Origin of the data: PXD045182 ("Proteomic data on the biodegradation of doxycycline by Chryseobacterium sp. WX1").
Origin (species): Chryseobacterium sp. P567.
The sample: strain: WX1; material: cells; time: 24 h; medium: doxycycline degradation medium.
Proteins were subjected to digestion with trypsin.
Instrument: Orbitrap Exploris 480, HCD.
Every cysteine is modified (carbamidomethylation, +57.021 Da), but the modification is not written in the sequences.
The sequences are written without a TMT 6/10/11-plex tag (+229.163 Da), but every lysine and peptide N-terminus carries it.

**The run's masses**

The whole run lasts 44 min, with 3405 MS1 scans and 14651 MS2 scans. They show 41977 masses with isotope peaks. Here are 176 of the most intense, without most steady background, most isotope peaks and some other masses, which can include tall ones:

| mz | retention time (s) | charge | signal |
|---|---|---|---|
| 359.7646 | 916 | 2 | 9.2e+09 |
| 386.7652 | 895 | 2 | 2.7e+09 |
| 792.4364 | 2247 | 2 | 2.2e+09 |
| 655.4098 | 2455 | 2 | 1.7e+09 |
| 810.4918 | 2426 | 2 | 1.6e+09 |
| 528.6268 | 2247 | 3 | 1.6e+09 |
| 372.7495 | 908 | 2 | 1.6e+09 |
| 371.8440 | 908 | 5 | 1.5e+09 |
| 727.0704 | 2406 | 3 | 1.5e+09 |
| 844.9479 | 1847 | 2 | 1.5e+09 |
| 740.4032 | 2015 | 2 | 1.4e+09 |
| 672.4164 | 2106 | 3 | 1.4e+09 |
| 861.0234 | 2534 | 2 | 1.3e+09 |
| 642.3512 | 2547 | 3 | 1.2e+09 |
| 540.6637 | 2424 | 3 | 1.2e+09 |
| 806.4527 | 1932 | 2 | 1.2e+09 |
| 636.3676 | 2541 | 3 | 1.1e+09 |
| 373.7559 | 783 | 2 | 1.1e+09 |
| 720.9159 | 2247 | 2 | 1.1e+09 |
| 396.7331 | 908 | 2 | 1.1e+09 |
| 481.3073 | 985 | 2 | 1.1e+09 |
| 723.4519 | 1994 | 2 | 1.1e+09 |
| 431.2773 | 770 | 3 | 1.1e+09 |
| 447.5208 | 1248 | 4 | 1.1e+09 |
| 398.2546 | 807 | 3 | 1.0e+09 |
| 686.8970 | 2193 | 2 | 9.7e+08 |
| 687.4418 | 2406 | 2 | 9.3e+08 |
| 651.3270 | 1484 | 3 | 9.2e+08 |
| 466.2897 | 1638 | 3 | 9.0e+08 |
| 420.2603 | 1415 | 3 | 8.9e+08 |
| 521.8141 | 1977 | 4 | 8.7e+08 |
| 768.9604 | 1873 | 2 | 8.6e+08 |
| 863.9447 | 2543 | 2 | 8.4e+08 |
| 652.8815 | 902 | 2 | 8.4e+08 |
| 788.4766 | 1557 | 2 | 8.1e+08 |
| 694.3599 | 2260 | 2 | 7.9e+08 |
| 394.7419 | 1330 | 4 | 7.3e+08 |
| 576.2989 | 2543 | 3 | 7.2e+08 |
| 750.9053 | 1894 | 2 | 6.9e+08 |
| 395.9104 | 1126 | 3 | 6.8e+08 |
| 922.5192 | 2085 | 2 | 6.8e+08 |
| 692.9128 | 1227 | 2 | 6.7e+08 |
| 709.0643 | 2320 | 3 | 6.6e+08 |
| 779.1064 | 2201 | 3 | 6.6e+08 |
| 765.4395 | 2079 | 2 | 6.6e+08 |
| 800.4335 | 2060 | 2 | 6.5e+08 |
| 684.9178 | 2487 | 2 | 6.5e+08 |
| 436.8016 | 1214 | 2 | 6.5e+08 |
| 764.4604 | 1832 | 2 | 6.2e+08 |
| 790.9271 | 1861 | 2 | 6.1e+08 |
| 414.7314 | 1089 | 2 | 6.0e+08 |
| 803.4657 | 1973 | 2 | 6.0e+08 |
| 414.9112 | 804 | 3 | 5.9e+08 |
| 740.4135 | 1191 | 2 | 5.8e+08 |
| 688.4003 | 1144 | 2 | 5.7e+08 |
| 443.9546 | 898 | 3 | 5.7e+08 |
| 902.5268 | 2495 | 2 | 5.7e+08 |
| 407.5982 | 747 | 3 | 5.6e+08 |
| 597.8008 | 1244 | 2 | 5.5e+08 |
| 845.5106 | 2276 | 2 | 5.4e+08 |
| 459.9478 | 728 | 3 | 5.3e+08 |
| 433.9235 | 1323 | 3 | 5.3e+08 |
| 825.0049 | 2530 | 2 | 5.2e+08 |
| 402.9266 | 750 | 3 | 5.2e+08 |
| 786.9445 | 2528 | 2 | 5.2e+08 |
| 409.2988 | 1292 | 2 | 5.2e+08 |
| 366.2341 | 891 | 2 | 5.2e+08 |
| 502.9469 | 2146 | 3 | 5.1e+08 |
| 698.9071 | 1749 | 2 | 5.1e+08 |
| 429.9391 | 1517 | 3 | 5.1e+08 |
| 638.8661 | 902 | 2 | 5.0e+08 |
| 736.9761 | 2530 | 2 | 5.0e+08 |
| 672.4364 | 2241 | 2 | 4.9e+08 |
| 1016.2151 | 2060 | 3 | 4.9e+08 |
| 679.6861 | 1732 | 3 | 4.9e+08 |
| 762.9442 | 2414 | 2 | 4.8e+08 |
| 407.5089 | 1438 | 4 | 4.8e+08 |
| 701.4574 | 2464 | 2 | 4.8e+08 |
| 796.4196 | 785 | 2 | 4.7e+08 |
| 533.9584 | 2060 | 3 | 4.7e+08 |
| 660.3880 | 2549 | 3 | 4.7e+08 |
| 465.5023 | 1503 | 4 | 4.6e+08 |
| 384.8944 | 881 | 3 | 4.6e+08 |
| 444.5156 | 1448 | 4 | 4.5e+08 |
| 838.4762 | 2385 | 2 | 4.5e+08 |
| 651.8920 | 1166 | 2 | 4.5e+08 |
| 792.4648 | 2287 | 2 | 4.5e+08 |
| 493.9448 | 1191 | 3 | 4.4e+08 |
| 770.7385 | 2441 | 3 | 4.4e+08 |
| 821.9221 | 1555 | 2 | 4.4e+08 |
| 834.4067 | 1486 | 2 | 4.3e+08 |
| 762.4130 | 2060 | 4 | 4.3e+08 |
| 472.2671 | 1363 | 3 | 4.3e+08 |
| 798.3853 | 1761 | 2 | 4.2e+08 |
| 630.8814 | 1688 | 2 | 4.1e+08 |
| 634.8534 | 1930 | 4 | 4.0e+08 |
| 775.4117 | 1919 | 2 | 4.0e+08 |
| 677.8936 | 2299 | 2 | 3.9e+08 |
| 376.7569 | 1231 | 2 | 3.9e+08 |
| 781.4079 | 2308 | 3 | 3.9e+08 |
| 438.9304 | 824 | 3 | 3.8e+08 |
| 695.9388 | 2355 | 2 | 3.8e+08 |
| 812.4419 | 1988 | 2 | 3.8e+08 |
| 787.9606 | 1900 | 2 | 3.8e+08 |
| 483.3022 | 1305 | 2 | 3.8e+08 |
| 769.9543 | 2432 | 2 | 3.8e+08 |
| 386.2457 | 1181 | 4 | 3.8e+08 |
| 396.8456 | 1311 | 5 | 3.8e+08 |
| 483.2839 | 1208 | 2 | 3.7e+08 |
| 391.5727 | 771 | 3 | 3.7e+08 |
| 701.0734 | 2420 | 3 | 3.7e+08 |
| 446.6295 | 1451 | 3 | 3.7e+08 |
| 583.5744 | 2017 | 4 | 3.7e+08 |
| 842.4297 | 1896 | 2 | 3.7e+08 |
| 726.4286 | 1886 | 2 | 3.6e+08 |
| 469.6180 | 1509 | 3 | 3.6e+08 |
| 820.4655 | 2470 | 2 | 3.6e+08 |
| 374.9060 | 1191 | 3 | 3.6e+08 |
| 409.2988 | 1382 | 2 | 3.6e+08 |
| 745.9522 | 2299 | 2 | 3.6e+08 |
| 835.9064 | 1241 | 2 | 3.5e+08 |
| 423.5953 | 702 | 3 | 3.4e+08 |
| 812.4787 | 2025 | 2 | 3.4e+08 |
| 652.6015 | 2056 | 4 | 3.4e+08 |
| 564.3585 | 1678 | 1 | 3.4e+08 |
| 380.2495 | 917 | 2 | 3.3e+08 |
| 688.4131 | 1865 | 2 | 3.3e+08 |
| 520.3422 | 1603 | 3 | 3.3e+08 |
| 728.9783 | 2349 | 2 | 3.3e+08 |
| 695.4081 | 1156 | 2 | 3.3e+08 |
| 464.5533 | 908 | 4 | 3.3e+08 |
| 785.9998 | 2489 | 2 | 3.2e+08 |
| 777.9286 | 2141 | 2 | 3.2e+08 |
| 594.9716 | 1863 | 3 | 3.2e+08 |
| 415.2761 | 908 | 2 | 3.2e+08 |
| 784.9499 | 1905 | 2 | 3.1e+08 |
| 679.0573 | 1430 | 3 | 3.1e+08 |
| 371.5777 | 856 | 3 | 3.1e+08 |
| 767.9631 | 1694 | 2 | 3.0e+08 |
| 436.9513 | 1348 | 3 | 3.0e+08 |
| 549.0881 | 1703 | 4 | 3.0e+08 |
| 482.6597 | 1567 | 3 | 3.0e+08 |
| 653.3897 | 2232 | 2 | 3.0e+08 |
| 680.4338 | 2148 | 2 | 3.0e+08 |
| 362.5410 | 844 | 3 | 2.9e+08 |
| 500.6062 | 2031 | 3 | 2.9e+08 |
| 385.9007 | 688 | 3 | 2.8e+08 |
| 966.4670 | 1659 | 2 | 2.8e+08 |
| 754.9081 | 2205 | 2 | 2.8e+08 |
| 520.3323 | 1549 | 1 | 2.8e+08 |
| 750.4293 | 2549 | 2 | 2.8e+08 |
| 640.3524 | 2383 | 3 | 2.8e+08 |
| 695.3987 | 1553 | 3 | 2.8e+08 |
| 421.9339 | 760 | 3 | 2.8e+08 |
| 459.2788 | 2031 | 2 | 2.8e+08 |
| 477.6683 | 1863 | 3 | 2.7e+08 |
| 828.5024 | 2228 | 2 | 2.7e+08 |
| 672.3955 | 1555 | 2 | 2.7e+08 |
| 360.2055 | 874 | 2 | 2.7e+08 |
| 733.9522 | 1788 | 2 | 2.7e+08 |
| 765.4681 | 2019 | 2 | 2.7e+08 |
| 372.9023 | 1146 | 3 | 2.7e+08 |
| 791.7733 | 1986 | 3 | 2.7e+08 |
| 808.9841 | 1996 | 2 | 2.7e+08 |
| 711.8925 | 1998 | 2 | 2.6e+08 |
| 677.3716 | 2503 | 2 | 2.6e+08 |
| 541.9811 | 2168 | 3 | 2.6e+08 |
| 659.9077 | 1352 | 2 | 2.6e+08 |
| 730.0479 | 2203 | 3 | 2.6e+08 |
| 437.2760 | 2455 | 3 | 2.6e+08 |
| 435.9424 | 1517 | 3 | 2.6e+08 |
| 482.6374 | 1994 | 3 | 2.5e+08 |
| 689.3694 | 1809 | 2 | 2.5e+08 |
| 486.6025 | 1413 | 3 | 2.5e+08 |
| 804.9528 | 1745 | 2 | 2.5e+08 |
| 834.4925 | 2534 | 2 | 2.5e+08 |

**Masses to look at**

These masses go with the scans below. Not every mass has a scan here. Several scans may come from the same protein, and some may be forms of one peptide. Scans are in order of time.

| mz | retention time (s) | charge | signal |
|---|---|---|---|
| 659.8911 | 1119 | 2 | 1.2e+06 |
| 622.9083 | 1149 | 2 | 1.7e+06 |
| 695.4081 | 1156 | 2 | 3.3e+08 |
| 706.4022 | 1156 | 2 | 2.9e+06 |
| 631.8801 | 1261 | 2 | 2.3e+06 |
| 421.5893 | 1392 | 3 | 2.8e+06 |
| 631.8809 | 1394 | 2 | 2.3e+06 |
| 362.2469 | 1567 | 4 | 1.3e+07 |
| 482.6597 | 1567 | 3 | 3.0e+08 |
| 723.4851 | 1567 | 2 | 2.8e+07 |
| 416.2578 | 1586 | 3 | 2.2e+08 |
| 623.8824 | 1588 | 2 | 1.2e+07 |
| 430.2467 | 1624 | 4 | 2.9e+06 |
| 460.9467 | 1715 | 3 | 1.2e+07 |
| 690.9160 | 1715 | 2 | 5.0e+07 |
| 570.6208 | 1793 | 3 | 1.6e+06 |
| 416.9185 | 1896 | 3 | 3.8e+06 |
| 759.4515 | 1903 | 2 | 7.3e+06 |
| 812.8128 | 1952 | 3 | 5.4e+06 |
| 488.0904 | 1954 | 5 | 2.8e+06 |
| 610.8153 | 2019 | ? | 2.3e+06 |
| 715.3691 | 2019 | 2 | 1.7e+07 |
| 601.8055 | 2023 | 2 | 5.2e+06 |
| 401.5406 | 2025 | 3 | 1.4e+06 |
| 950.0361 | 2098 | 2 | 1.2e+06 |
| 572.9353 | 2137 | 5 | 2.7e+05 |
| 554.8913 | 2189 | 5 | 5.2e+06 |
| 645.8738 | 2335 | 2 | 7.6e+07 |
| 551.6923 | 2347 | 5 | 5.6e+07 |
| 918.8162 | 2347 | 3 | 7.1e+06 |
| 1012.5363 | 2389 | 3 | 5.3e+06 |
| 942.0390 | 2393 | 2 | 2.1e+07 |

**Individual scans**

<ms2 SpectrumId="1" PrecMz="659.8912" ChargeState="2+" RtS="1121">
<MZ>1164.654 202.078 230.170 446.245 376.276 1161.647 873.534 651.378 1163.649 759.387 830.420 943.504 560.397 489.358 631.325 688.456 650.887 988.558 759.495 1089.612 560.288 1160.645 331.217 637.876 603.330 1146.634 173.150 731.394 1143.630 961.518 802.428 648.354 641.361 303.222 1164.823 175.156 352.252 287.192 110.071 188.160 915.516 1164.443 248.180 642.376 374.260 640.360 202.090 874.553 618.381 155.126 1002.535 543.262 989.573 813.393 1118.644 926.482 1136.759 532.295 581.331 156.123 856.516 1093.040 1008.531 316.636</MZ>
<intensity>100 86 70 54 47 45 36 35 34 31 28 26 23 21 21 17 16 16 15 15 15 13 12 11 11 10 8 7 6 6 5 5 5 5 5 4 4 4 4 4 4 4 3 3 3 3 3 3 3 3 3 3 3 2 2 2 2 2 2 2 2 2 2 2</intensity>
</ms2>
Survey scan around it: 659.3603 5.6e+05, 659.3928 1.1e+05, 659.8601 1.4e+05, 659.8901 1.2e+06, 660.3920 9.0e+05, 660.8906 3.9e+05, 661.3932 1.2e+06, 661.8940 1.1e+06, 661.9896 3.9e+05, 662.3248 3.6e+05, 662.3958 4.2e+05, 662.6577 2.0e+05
Peptide: TDNAQALK (secure, 99%)
Peaks accounted for:
mz,ion
230.170,cleaved tag
446.245,b2
376.276,y1
873.534,y6
651.378,precursor-NH3++
759.387,b5
830.420,b6
943.504,b7
560.397,y3
489.358,y2
631.325,b4
688.456,y4
650.887,precursor-H2O++
988.558,y7
759.495,y5
560.288,b3
331.217,b1
603.330,a4
802.428,a6
303.222,a1
915.516,a7
543.262,b3-NH3
813.393,b6-NH3
926.482,b7-NH3
532.295,a3
856.516,y6-NH3

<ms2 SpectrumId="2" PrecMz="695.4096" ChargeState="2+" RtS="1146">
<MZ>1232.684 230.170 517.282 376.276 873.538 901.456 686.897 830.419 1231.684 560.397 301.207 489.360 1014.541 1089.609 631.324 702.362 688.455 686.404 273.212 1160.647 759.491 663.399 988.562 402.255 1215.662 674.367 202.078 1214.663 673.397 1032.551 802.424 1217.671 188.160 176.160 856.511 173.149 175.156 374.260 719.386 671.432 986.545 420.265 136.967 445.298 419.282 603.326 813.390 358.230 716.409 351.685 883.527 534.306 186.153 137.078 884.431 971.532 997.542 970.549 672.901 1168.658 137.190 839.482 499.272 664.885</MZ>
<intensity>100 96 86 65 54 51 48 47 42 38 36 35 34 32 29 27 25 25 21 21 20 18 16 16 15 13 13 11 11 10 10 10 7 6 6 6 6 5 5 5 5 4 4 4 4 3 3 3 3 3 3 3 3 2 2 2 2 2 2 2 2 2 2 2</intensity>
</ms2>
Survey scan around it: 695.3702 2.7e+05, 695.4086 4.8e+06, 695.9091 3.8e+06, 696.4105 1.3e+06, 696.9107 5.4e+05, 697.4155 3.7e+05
Relative to scan 1, this peptide measures about 71.04 Da heavier. Shared peaks include scan 1's y1, y2, y3, y4, y5, y6 and y7. Shifted by that mass: scan 1's b1 to 402.255 (b2 here), b2 to 517.282 (b3 here), b3 to 631.324 (b4 here), b4 to 702.362 (b5 here), b5 to 830.419 (b6 here).
Peptide: ATDNAQALK (secure, 99%)
Peaks accounted for:
mz,ion
230.170,cleaved tag
517.282,b3
376.276,y1
873.538,y6
901.456,b7
686.897,precursor-NH3++
830.419,b6
560.397,y3
301.207,b1
489.360,y2
1014.541,b8
1089.609,y8
631.324,b4
702.362,b5
688.455,y4
686.404,precursor-H2O++
273.212,a1
759.491,y5
988.562,y7
402.255,b2
674.367,a5
802.424,a6
856.511,y6-NH3
374.260,a2
671.432,y4-NH3
986.545,a8
603.326,a4
813.390,b6-NH3
884.431,b7-NH3
971.532,y7-NH3
970.549,y7-H2O
499.272,b3-H2O

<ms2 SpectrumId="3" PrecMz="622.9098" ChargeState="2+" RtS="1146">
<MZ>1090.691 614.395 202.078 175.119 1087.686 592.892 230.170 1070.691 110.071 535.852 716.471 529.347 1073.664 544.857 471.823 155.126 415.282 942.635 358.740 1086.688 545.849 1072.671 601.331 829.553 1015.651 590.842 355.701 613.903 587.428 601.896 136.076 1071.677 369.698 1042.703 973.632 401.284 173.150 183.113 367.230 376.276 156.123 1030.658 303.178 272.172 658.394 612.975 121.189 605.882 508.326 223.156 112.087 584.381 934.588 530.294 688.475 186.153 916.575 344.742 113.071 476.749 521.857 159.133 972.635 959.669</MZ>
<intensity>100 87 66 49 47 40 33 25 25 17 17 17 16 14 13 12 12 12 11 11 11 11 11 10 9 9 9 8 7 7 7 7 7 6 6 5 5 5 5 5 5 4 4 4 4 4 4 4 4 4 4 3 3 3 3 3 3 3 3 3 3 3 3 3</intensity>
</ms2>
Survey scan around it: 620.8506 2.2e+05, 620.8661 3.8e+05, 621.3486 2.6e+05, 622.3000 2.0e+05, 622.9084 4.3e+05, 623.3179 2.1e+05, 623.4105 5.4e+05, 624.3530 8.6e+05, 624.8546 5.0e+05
Peptide: KQ[Deamidated]IIAGR (probable, 95%)
Peaks accounted for:
mz,ion
614.395,precursor-NH3++
175.119,y1
230.170,cleaved tag
1070.691,b6
535.852,b6++
716.471,b2
529.347,y5
471.823,b4++
942.635,b4
829.553,b3
613.903,precursor-H2O++
587.428,b1
1042.703,a6
303.178,y3
658.394,y6
112.087,imm R-NH3
688.475,a2

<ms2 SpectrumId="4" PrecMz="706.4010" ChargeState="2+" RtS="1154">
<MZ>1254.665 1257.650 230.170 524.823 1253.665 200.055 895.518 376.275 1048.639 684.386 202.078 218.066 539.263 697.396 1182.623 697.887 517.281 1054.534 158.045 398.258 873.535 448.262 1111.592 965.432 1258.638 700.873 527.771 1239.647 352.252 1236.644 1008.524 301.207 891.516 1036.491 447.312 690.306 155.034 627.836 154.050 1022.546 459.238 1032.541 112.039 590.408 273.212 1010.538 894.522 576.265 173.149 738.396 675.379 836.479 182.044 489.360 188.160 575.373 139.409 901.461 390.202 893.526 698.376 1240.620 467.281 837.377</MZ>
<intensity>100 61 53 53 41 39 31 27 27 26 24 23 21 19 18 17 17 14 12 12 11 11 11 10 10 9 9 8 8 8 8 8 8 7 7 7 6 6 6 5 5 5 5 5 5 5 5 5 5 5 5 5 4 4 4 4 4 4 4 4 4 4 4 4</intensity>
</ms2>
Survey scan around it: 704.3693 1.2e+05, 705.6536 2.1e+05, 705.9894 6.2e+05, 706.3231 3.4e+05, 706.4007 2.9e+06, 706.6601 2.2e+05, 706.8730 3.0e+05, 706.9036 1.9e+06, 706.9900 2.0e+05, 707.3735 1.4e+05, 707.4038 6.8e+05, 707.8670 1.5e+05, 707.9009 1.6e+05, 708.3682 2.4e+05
Peptide: ATDNAQALK + a sodium ion in place of a proton (+21.982 Da) (site open) (uncertain, 40%)
Peaks accounted for:
mz,ion
230.170,cleaved tag
376.275,y1
539.263,b3
697.396,precursor-H2O++
697.887,precursor-NH3++
873.535,y6
1111.592,y8
301.207,b1
273.212,a1
1010.538,y7
489.360,y2

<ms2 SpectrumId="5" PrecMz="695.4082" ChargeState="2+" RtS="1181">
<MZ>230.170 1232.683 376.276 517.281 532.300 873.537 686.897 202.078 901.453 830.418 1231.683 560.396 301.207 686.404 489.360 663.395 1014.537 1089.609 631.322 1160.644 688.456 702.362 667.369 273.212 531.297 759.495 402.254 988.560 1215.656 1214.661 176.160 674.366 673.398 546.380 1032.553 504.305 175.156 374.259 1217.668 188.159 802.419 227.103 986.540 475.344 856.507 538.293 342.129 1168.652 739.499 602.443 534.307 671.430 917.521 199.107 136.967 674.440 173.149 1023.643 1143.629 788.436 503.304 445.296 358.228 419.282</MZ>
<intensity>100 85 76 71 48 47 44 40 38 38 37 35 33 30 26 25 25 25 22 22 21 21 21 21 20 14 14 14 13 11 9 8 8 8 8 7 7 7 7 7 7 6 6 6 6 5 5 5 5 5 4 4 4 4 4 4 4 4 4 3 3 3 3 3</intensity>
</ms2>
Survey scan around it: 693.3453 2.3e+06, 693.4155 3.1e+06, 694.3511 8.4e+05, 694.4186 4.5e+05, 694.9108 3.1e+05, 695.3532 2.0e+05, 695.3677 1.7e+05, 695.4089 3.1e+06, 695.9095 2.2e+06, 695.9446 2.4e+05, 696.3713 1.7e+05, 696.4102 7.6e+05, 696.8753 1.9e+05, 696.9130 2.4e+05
Same precursor as scan 2. Recurring here: scan 2's y1, y2, y3, y4, y5, y6, y7 and y8.
Peptide: ATDNAQALK (secure, 99%)
Peaks accounted for:
mz,ion
230.170,cleaved tag
376.276,y1
517.281,b3
873.537,y6
686.897,precursor-NH3++
901.453,b7
830.418,b6
560.396,y3
301.207,b1
686.404,precursor-H2O++
489.360,y2
1014.537,b8
1089.609,y8
631.322,b4
688.456,y4
702.362,b5
273.212,a1
759.495,y5
402.254,b2
988.560,y7
674.366,a5
374.259,a2
802.419,a6
986.540,a8
856.507,y6-NH3
671.430,y4-NH3

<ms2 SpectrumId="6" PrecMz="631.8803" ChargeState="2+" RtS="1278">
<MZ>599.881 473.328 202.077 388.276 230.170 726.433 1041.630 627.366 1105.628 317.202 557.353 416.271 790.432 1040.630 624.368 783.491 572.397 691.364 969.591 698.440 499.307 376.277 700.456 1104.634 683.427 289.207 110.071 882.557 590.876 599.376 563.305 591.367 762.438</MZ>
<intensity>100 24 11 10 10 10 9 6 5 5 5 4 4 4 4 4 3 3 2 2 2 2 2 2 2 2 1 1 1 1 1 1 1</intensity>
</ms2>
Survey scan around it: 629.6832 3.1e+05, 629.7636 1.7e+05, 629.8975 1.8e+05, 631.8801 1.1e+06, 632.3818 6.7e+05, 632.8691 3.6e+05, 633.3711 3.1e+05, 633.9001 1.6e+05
Peptide: SVM[Oxidation]QVPK (secure, 99%)
Peaks accounted for:
mz,ion
599.881,precursor-CH4SO++
473.328,y2
388.276,a2
230.170,cleaved tag
726.433,b5-CH4SO
627.366,b4-CH4SO
317.202,b1
416.271,b2
790.432,b5
783.491,y5-CH4SO
572.397,y3
691.364,b4
499.307,b3-CH4SO
376.277,y1
700.456,y4
683.427,y4-NH3
289.207,a1
882.557,y6-CH4SO
563.305,b3
762.438,a5

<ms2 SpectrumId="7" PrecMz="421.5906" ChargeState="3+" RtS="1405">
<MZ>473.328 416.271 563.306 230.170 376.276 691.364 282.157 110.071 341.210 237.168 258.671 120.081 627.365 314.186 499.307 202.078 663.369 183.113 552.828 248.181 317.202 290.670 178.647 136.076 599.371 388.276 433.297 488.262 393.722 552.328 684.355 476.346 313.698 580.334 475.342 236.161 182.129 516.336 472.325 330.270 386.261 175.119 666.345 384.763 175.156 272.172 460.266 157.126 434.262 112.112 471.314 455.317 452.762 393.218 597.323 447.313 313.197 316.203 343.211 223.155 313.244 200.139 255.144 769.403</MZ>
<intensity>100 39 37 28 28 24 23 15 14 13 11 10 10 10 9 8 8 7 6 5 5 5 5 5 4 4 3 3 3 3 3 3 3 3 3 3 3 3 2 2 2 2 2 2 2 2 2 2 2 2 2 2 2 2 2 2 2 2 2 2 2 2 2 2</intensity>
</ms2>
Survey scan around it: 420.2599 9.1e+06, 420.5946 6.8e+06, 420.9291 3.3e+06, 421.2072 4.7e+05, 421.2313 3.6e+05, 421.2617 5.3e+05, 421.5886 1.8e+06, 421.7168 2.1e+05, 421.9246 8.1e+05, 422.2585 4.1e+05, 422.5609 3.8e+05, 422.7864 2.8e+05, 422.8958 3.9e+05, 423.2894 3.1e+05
Same neutral mass as scan 6, in a different charge state, but 2 min later. Recurring here: scan 6's b1, b2, b3, b4, y1 and y2.
Peptide: SVM[Oxidation]QVPK (secure, 99%)
Peaks accounted for:
mz,ion
473.328,y2
416.271,b2
563.306,b3
230.170,cleaved tag
376.276,y1
691.364,b4
237.168,y2++
627.365,b4-CH4SO
499.307,b3-CH4SO
663.369,a4
317.202,b1
388.276,a2
455.317,y2-H2O

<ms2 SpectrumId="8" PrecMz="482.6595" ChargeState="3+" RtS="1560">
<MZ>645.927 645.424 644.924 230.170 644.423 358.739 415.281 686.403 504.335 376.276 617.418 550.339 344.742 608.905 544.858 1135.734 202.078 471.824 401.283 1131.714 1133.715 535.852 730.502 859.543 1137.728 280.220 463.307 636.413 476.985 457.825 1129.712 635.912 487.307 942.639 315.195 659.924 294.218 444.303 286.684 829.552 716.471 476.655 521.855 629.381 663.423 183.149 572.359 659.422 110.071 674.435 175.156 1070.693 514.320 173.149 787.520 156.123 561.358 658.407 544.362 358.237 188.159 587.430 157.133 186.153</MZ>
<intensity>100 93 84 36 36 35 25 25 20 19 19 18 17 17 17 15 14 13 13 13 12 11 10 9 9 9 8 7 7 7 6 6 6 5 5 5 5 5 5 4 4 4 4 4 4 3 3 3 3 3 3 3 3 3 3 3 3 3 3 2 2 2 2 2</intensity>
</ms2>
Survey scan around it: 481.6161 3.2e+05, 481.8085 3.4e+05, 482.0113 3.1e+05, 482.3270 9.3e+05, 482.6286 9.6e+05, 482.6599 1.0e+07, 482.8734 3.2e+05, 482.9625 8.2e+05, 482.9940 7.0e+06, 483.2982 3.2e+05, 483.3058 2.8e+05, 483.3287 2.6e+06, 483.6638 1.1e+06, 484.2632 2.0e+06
Peptide: KQ[Deamidated]IIAGK (secure, 98%)
Peaks accounted for:
mz,ion
230.170,cleaved tag
358.739,b2++
415.281,b3++
504.335,y3
376.276,y1
617.418,y4
471.824,b4++
535.852,b6++
730.502,y5
859.543,y6
463.307,b4-NH3++
476.985,precursor-NH3+++
487.307,y3-NH3
942.639,b4
294.218,b1++
829.552,b3
716.471,b2
476.655,precursor-H2O+++
1070.693,b6
587.430,b1

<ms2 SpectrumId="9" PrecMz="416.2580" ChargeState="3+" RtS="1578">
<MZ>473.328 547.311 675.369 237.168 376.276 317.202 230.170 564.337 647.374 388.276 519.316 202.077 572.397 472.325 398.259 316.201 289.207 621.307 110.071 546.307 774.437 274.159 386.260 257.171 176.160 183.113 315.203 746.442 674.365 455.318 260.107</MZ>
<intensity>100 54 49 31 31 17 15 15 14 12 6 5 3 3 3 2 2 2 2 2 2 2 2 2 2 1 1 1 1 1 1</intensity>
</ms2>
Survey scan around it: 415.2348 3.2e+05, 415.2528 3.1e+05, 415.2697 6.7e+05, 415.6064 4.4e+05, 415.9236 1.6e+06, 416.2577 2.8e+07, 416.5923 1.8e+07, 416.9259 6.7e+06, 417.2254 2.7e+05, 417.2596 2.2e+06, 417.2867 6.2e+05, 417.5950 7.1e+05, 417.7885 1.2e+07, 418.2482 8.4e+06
Relative to scan 6, this peptide measures about 15.99 Da lighter. Recurring here: scan 6's b1, y1, y2 and y3. Moved by the same mass: scan 6's b3 to 547.311, b4 to 675.369, b5 to 774.437.
Peptide: SVMQVPK (secure, 98%)
Peaks accounted for:
mz,ion
473.328,y2
547.311,b3
675.369,b4
237.168,y2++
376.276,y1
317.202,b1
230.170,cleaved tag
647.374,a4
388.276,a2
519.316,a3
572.397,y3
398.259,b2-H2O
289.207,a1
774.437,b5
746.442,a5
455.318,y2-H2O
260.107,internal MQ

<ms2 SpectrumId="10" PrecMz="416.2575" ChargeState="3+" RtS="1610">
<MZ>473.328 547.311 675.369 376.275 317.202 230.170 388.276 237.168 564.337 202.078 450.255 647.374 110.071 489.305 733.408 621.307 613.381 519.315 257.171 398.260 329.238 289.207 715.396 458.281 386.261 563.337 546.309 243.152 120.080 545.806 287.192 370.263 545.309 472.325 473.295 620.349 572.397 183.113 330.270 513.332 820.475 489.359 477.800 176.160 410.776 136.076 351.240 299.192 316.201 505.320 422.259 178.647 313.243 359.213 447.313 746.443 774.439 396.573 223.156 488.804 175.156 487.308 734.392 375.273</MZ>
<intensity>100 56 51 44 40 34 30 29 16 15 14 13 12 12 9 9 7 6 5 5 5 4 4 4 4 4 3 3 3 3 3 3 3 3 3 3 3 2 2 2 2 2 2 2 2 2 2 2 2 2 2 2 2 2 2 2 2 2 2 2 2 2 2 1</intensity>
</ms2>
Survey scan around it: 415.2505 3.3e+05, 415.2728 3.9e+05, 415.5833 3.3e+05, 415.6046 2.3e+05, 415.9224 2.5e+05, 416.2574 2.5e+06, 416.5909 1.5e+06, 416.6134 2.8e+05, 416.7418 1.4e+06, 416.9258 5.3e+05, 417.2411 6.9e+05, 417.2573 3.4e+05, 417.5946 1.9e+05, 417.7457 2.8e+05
Same precursor as scan 9. Recurring here: scan 9's b1, b3, b4, b5, y1, y2, y2++ and y3.
Peptide: SVMQVPK (probable, 95%)
Peaks accounted for:
mz,ion
473.328,y2
547.311,b3
675.369,b4
376.275,y1
317.202,b1
230.170,cleaved tag
388.276,a2
237.168,y2++
647.374,a4
519.315,a3
398.260,b2-H2O
289.207,a1
572.397,y3
746.443,a5
774.439,b5

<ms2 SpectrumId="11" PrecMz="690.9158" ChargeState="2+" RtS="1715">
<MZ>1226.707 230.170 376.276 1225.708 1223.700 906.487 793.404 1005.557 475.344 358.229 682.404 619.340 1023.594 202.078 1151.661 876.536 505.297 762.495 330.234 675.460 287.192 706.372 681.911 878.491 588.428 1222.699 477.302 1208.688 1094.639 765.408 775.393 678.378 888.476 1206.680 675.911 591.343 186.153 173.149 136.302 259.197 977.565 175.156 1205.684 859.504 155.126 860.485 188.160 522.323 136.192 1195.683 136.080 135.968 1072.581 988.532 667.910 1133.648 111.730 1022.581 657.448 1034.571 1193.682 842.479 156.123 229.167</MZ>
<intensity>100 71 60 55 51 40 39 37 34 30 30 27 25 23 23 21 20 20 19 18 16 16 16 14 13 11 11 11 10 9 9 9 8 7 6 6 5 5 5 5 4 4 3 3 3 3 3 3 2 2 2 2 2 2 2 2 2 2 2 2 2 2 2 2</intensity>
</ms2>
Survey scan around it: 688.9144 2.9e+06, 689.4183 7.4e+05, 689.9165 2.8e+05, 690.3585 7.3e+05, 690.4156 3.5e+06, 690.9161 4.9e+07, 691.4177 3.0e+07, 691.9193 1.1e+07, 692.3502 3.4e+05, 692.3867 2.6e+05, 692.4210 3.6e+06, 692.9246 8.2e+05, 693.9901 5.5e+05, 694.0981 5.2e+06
Peptide: GAFNSSIVK (secure, 99%)
Peaks accounted for:
mz,ion
230.170,cleaved tag
376.276,y1
906.487,b7
793.404,b6
1005.557,b8
475.344,y2
358.229,b2
682.404,precursor-NH3++
619.340,b4
876.536,y6
505.297,b3
762.495,y5
330.234,a2
675.460,y4
287.192,b1
706.372,b5
681.911,precursor-H2O++
878.491,a7
588.428,y3
477.302,a3
1094.639,y8
765.408,a6
775.393,b6-H2O
678.378,a5
888.476,b7-H2O
591.343,a4
259.197,a1
977.565,a8
859.504,y6-NH3
988.532,b8-NH3
657.448,y4-H2O

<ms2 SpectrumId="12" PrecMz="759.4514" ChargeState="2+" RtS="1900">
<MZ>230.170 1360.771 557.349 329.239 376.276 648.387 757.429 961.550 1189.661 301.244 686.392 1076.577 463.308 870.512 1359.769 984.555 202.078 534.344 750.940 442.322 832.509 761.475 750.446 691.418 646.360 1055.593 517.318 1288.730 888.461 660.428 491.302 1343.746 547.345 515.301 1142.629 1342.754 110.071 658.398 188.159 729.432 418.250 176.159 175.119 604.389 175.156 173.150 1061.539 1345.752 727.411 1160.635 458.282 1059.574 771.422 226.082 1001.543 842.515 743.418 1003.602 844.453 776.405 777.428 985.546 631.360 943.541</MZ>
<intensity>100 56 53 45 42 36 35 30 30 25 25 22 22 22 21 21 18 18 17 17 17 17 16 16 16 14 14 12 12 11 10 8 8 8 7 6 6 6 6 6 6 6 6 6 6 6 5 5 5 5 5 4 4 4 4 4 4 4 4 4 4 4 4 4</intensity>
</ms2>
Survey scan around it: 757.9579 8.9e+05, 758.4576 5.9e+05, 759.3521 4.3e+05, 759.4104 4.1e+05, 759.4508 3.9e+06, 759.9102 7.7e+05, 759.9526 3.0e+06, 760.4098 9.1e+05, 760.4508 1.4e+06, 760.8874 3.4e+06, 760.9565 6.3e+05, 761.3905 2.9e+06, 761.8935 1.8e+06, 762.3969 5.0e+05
Peptide: VLDEAINASK (secure, 99%)
Peaks accounted for:
mz,ion
230.170,cleaved tag
557.349,b3
329.239,b1
376.276,y1
648.387,y4
757.429,b5
961.550,y7
1189.661,y9
301.244,a1
686.392,b4
1076.577,y8
463.308,y2
870.512,b6
984.555,b7
534.344,y3
750.940,precursor-NH3++
442.322,b2
832.509,y6
761.475,y5
750.446,precursor-H2O++
1055.593,b8
517.318,y3-NH3
1142.629,b9
658.398,a4
729.432,a5
842.515,a6
631.360,y4-NH3
943.541,y7-H2O

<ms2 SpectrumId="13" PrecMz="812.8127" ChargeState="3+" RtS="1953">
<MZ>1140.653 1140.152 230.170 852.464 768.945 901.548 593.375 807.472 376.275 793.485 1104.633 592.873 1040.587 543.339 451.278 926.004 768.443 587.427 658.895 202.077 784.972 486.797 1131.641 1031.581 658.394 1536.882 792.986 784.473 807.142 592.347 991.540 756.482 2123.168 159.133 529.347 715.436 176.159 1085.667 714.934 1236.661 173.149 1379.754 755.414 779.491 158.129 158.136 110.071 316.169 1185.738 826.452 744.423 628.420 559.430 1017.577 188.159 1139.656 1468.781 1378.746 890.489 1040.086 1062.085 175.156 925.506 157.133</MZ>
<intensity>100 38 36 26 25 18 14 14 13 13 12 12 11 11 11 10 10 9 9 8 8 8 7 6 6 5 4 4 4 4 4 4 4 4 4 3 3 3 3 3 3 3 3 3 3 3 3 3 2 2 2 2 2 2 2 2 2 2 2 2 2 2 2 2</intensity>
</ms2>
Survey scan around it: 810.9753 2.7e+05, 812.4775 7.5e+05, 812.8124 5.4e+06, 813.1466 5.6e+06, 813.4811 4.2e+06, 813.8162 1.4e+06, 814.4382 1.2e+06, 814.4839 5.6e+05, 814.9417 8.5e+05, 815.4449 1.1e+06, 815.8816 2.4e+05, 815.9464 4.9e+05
Peptide: KAQDAIVMLRPYSEK (secure, 99%)
Peaks accounted for:
mz,ion
230.170,cleaved tag
852.464,y5
901.548,b4
593.375,b7++ isotope
376.275,y1
1104.633,y7-NH3
592.873,b7++
543.339,b6++
451.278,b4++
768.443,y11++
587.427,b1
658.895,b8++ isotope
486.797,b5++
658.394,b8++
792.986,b10++
784.473,b10-NH3++
807.142,precursor-NH3+++
592.347,y3
991.540,y6-NH3
715.436,b9++ isotope
1085.667,b6
714.934,b9++
755.414,y4
559.430,a1
925.506,y14++

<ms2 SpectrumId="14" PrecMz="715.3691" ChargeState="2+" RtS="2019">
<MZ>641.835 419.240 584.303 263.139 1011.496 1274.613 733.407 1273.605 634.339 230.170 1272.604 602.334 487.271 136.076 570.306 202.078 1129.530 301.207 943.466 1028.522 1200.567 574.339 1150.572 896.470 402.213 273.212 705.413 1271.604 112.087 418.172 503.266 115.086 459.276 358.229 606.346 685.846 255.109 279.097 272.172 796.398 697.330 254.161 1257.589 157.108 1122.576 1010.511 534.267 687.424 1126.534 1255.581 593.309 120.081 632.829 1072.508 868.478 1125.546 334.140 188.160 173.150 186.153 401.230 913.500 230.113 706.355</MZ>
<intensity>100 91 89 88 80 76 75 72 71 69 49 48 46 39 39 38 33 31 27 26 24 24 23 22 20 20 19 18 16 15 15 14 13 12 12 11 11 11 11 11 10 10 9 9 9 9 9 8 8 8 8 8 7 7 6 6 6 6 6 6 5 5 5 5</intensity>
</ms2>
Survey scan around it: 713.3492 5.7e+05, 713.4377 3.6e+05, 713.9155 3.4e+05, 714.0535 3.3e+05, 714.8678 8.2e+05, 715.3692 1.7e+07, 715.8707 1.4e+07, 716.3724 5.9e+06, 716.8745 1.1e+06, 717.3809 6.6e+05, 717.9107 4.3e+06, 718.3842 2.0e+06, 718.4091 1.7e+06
Peptide: FQEVYDPFR (outside chance, 30%)
Peaks accounted for:
mz,ion
419.240,y3
1011.496,b6
733.407,b4
634.339,b3
230.170,cleaved tag
136.076,imm Y
896.470,b5
402.213,y3-NH3
705.413,a4
112.087,imm R-NH3
606.346,a3
796.398,y6
697.330,y5
157.108,y1-H2O
534.267,y4
120.081,imm F
868.478,a5
401.230,y3-H2O

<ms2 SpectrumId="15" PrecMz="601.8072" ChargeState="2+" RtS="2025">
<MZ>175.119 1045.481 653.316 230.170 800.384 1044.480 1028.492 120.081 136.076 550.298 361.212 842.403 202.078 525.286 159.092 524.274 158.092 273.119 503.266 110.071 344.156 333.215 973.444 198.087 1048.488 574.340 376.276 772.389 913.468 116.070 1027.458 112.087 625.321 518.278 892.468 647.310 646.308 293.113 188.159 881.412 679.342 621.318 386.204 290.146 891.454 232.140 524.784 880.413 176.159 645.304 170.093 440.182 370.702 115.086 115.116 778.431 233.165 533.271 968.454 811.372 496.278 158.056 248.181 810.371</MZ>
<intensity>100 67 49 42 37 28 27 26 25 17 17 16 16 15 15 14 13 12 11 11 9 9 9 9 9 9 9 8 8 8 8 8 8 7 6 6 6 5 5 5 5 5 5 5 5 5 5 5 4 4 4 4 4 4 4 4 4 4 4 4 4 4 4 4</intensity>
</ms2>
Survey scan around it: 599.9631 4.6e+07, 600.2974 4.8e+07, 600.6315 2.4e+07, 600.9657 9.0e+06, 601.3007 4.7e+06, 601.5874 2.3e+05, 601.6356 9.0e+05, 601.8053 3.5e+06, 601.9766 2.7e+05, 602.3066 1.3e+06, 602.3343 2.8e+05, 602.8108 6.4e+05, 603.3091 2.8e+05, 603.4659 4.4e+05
Peptide: MYEFLDR (secure, 99%)
Peaks accounted for:
mz,ion
175.119,y1
653.316,b3
230.170,cleaved tag
800.384,b4
1028.492,b6
120.081,imm F
136.076,imm Y
550.298,y4
361.212,b1
842.403,y6
524.274,b2
158.092,y1-NH3
273.119,y2-NH3
333.215,a1
772.389,a4
913.468,b5
112.087,imm R-NH3
625.321,a3
293.113,internal YE
679.342,y5
386.204,y3-NH3
290.146,y2
440.182,internal YEF
533.271,y4-NH3
496.278,a2

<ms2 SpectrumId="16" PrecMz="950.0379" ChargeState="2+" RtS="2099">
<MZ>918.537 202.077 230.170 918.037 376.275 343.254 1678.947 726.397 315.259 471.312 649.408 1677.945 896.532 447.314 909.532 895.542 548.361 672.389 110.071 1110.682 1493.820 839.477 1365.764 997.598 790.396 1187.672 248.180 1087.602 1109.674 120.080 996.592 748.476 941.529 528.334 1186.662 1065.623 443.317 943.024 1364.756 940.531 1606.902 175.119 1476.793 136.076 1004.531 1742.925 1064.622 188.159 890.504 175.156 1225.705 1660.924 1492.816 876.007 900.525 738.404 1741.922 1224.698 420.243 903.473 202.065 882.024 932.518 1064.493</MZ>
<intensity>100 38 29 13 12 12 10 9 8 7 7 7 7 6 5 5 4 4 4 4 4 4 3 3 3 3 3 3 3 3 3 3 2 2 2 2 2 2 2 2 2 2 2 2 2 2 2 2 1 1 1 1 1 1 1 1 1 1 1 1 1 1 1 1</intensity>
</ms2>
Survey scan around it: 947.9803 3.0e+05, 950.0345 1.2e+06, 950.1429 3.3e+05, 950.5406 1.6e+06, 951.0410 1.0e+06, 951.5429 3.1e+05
Peptide: IQGM[Oxidation]DITFVTTAK (secure, 99%)
Peaks accounted for:
mz,ion
230.170,cleaved tag
918.037,precursor-CH4SO++
376.275,y1
343.254,b1
726.397,b5-CH4SO
315.259,a1
471.312,b2
649.408,y4
447.314,y2
895.542,y6
548.361,y3
1110.682,y8 isotope
839.477,b6-CH4SO
997.598,y7 isotope
790.396,b5
1187.672,b9-CH4SO isotope
1087.602,b8-CH4SO
1109.674,y8
120.080,imm F
996.592,y7
748.476,y5
941.529,precursor-NH3++
528.334,b3
1186.662,b9-CH4SO
443.317,a2
1364.756,y11-CH4SO
940.531,b7-CH4SO
1004.531,b7
1225.705,y9 isotope
1492.816,y12-CH4SO
1224.698,y9
903.473,b6

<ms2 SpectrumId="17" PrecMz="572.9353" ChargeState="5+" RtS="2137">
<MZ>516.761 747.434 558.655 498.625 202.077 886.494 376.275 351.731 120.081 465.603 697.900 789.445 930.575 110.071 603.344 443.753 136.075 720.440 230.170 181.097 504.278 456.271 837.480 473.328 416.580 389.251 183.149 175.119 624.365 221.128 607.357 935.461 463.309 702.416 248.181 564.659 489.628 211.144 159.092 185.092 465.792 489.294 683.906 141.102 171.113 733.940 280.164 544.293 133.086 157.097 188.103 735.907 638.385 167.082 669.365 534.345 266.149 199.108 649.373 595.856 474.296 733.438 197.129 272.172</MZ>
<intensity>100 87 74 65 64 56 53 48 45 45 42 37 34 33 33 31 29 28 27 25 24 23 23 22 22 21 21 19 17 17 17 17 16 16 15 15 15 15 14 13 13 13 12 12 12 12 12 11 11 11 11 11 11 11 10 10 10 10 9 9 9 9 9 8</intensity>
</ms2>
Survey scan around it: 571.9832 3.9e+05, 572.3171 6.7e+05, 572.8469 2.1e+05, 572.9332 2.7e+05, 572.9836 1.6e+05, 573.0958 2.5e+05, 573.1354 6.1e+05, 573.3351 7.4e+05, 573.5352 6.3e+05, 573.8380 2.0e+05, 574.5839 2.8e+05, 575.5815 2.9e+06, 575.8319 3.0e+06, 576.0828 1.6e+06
Peptide: KN[Deamidated]HITHGFVPTVLAPSVVDITR (secure, 98%)
Peaks accounted for:
mz,ion
747.434,b9++
498.625,b9+++
886.494,y8
351.731,b2++
120.081,imm F
465.603,b8+++
697.900,b8++
789.445,y7
110.071,imm H
603.344,y5
443.753,y8++
230.170,cleaved tag
181.097,internal PT-H2O
504.278,y4
837.480,b11-H2O++
416.580,b7+++
389.251,y3
175.119,y1
624.365,b7++
702.416,y6
564.659,b11+++
185.092,internal PS
171.113,internal PT-CO
157.097,internal PS-CO
167.082,internal PS-H2O
199.108,internal PT
595.856,b6++
197.129,internal VP

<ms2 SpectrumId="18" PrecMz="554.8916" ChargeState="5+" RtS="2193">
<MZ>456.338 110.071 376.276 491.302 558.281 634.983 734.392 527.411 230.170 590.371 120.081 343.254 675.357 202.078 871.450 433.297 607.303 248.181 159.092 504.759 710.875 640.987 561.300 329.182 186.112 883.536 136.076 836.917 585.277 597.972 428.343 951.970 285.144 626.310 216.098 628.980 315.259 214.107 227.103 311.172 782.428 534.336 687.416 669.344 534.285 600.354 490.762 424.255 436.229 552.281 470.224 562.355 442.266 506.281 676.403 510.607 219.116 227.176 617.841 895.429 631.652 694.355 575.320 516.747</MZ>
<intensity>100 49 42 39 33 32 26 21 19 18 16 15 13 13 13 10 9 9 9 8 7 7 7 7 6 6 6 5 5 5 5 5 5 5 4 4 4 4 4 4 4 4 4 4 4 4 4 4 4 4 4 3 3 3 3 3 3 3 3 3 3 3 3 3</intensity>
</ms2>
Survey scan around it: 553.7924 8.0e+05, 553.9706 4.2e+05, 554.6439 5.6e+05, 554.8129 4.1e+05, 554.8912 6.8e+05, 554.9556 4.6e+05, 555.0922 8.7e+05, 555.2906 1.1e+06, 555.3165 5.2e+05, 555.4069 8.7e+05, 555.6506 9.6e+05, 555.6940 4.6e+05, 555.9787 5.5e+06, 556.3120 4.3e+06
Peptide: EFIDHHLLDAHDFTLM[Oxidation]VDK (secure, 99%)
Peaks accounted for:
mz,ion
110.071,imm H
376.276,y1
491.302,y2
558.281,b12+++
734.392,b4
230.170,cleaved tag
590.371,y3
120.081,imm F
675.357,b9++
871.450,b5
607.303,b13+++
504.759,b6++
710.875,b10++
640.987,b14+++
561.300,b7++
836.917,b12++
951.970,b14-H2O++
436.229,b5++
506.281,b2
227.176,internal LL
617.841,b8++

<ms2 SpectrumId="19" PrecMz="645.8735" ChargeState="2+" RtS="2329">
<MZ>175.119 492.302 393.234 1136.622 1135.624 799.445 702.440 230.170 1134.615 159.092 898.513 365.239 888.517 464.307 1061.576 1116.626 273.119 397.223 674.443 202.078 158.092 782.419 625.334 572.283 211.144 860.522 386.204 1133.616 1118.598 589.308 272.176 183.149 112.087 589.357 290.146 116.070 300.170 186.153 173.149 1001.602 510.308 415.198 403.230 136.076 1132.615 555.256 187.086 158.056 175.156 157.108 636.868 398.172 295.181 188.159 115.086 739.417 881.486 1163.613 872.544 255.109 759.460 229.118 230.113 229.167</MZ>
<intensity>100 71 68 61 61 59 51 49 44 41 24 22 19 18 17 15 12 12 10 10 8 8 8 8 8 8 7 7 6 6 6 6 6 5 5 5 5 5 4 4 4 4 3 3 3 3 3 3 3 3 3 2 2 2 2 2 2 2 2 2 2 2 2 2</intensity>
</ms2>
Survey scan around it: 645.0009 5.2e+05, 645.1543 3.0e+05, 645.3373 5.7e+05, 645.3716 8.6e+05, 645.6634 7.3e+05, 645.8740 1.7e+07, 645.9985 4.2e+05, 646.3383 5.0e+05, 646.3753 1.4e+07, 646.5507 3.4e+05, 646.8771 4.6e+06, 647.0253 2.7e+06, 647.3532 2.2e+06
Peptide: YVPIWLDR (secure, 99%)
Peaks accounted for:
mz,ion
175.119,y1
492.302,b2
393.234,b1
799.445,y6
702.440,b4
230.170,cleaved tag
159.092,imm W
898.513,y7
365.239,a1
888.517,b5
464.307,a2
1116.626,b7
273.119,y2-NH3
397.223,internal PIW
674.443,a4
158.092,y1-NH3
782.419,y6-NH3
625.334,internal PIWLD
572.283,y4-NH3
211.144,internal PI
860.522,a5
386.204,y3-NH3
589.308,y4
272.176,internal IW-CO
183.149,internal PI-CO
112.087,imm R-NH3
589.357,b3
290.146,y2
300.170,internal IW
1001.602,b6
510.308,internal PIWL
415.198,internal WLD
403.230,y3
136.076,imm Y
157.108,y1-H2O
636.868,precursor-H2O++
881.486,y7-NH3
229.118,internal LD

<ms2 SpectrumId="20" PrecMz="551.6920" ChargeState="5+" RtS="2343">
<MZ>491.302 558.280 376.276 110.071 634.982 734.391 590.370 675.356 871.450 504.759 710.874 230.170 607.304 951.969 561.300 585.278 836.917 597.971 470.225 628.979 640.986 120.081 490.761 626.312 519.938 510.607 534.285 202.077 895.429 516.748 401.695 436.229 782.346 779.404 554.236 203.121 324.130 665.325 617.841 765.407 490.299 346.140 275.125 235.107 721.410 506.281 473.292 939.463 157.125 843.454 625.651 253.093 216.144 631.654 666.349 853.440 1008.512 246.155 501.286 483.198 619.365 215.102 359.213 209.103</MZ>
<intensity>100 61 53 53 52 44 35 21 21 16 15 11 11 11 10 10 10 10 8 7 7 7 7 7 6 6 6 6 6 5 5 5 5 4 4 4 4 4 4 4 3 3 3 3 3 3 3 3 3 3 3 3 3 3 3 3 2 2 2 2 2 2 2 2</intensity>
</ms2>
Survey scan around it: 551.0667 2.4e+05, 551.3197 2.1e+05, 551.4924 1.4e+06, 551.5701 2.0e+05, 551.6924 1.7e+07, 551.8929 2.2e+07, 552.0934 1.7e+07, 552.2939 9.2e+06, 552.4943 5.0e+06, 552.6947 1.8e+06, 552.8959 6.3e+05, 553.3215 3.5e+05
Compared with scan 18, this peptide measures about 16.00 Da lighter. Shared peaks include scan 18's b10++, b12++, b12+++, b13+++, b14+++, y1, y2 and y3.
Peptide: EFIDHHLLDAHDFTLMVDK (secure, 99%)
Peaks accounted for:
mz,ion
491.302,y2
558.280,b12+++
376.276,y1
110.071,imm H
734.391,b4
590.370,y3
675.356,b9++
871.450,b5
504.759,b6++
710.874,b10++
230.170,cleaved tag
607.304,b13+++
951.969,b14-H2O++
561.300,b7++
836.917,b12++
640.986,b14+++
120.081,imm F
519.938,b11+++
436.229,b5++
779.404,b11++
324.130,internal DAH
617.841,b8++
275.125,internal HH
721.410,y4
506.281,b2
473.292,y2-H2O
843.454,a5
253.093,internal DH
666.349,b9-H2O++
853.440,b5-H2O
1008.512,b6
246.155,y2++
619.365,b3
215.102,internal VD
359.213,b1
209.103,internal AH

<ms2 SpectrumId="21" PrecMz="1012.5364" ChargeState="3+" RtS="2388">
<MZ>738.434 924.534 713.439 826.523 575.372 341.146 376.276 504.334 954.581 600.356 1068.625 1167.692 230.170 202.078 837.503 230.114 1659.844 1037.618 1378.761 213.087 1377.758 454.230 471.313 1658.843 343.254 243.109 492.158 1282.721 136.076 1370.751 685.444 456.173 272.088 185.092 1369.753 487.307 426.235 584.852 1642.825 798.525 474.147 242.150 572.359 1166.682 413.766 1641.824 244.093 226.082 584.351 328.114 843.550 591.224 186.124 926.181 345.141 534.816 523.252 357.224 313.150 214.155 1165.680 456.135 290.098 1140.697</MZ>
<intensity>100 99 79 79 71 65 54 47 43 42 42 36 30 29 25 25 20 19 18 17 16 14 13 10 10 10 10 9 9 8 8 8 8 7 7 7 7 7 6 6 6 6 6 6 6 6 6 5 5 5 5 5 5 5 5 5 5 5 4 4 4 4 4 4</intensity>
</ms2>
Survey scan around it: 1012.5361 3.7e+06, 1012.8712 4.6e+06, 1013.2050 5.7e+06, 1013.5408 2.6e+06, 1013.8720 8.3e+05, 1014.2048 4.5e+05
Peptide: LQELIQNVN[Deamidated]SSSDPDQISVYAQK (secure, 99%)
Peaks accounted for:
mz,ion
738.434,y4
924.534,y6
713.439,b4
826.523,b5
575.372,y3
341.146,internal PDQ
376.276,y1
504.334,y2
954.581,b6
600.356,b3
1068.625,b7
1167.692,b8
230.170,cleaved tag
837.503,y5
1659.844,b13 isotope
1037.618,y7
1378.761,y10 isotope
213.087,internal DP
1377.758,y10
454.230,internal PDQI
471.313,b2
1658.843,b13
343.254,b1
243.109,internal QN
1282.721,b9
136.076,imm Y
1370.751,b10 isotope
685.444,a4
456.173,internal DPDQ
272.088,internal N[Deamidated]SS-H2O
185.092,internal DP-CO
1369.753,b10
487.307,y2-NH3
1642.825,b13-NH3 isotope
798.525,a5
242.150,internal IQ
572.359,a3
1166.682,y8 isotope
1641.824,b13-NH3
244.093,internal DQ
328.114,internal DPD
214.155,internal IQ-CO
1165.680,y8
290.098,internal N[Deamidated]SS

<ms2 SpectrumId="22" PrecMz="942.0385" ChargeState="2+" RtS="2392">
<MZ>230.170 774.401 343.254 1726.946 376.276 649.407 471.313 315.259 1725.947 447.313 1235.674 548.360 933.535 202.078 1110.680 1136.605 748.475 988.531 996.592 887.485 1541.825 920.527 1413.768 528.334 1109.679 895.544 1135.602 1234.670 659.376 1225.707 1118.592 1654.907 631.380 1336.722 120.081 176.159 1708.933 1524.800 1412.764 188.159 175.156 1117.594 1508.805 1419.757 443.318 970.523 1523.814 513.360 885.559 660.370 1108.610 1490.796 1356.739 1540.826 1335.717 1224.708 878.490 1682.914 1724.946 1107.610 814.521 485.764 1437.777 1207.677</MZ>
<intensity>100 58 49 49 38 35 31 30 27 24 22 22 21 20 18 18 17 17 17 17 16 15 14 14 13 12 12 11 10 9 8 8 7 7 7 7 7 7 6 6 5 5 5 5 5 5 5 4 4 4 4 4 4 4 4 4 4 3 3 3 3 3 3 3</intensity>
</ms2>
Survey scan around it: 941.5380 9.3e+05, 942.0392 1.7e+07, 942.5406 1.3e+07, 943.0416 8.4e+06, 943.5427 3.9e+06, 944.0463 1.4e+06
Compared with scan 16, the neutral mass is about 16.00 Da lighter. Recurring here: scan 16's y2, y3, y4, y5, y6, y7, y8 and y9. Moved by the same mass: that scan's b5 to 774.401, b6 to 887.485, b7 to 988.531.
Peptide: IQGMDITFVTTAK (secure, 99%)
Peaks accounted for:
mz,ion
230.170,cleaved tag
774.401,b5
343.254,b1
376.276,y1
649.407,y4
471.313,b2
315.259,a1
447.313,y2
548.360,y3
1110.680,y8 isotope
748.475,y5
988.531,b7
996.592,y7
887.485,b6
528.334,b3
1109.679,y8
895.544,y6
1135.602,b8
1234.670,b9
659.376,b4
631.380,a4
120.081,imm F
1412.764,y11
1117.594,b8-H2O
443.318,a2
970.523,b7-H2O
1108.610,a8 isotope
1540.826,y12
1335.717,b10
1224.708,y9
1107.610,a8
1207.677,y9-NH3

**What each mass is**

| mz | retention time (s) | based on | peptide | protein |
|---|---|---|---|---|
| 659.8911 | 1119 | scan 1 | TDNAQALK | atpG |
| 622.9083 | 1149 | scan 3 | KQ[Deamidated]IIAGR | a variant or close relative of DUF1343 domain-containing protein (A0A411DJ62) |
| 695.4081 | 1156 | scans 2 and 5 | ATDNAQALK | atpG |
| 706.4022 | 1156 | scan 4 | ATDNAQALK plus a sodium ion in place of a proton (+21.982 Da), site not determined (only a guess) | atpG, if the peptide is right |
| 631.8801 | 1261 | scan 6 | SVM[Oxidation]QVPK | rplE |
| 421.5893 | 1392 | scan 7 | SVM[Oxidation]QVPK | rplE |
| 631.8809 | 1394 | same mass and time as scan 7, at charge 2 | SVM[Oxidation]QVPK | rplE |
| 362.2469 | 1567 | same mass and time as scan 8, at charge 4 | KQ[Deamidated]IIAGK | DUF1343 domain-containing protein (A0A411DJ62) |
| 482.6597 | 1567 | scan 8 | KQ[Deamidated]IIAGK | DUF1343 domain-containing protein (A0A411DJ62) |
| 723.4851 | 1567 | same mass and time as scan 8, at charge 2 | KQ[Deamidated]IIAGK | DUF1343 domain-containing protein (A0A411DJ62) |
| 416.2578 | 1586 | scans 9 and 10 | SVMQVPK | rplE |
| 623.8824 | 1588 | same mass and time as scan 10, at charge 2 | SVMQVPK | rplE |
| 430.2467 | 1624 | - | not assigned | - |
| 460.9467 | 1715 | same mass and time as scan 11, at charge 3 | GAFNSSIVK | atpG |
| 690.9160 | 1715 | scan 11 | GAFNSSIVK | atpG |
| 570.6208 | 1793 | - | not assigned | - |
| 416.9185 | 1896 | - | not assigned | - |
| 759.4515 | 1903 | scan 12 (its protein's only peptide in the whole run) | VLDEAINASK | DUF3828 domain-containing protein (A0A411DIC4) (rests on one peptide) |
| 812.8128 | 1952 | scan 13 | KAQDAIVMLRPYSEK | atpG |
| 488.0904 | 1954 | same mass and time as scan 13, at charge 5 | KAQDAIVMLRPYSEK | atpG |
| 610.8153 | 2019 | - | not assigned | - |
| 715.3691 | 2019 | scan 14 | FQEVYDPFR (only a guess) | - |
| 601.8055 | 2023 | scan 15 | MYEFLDR | rplE |
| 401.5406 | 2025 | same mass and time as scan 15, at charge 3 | MYEFLDR | rplE |
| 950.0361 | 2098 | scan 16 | IQGM[Oxidation]DITFVTTAK | rplE |
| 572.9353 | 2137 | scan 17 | KN[Deamidated]HITHGFVPTVLAPSVVDITR | Amino acid adenylation domain-containing protein (A0A411DRQ5) |
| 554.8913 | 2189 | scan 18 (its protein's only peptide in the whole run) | EFIDHHLLDAHDFTLM[Oxidation]VDK | atpB (rests on one peptide) |
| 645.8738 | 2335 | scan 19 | YVPIWLDR | Amino acid adenylation domain-containing protein (A0A411DRQ5) |
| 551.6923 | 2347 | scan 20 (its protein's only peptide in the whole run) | EFIDHHLLDAHDFTLMVDK | atpB (rests on one peptide) |
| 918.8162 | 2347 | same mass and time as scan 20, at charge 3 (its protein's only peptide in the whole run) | EFIDHHLLDAHDFTLMVDK | atpB (rests on one peptide) |
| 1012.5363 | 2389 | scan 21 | LQELIQNVN[Deamidated]SSSDPDQISVYAQK | atpG |
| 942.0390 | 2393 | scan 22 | IQGMDITFVTTAK | rplE |

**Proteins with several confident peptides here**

- Scans 1, 2, 5, 11, 13 and 21: 5 peptides of ATP synthase gamma chain (atpG, A0A411DIA2, Chryseobacterium indologenes). These scans cover residues 34-71, 90-98 and 247-255 of its 287 residues. Scan 4 may belong here too.
- Scans 3 and 8: 2 peptides of DUF1343 domain-containing protein (EU348_04140, A0A411DJ62, Chryseobacterium indologenes) or of its close relatives.
- Scans 6, 7, 9, 10, 15, 16 and 22: 3 peptides of Large ribosomal subunit protein uL5 (rplE, A0A411DNG2, Chryseobacterium indologenes). These scans cover residues 27-33, 99-105 and 152-164 of its 183 residues.
- Scans 17 and 19: 2 peptides of Amino acid adenylation domain-containing protein (EU348_18460, A0A411DRQ5, Chryseobacterium indologenes). These scans cover residues 94-101 and 274-295 of its 1035 residues.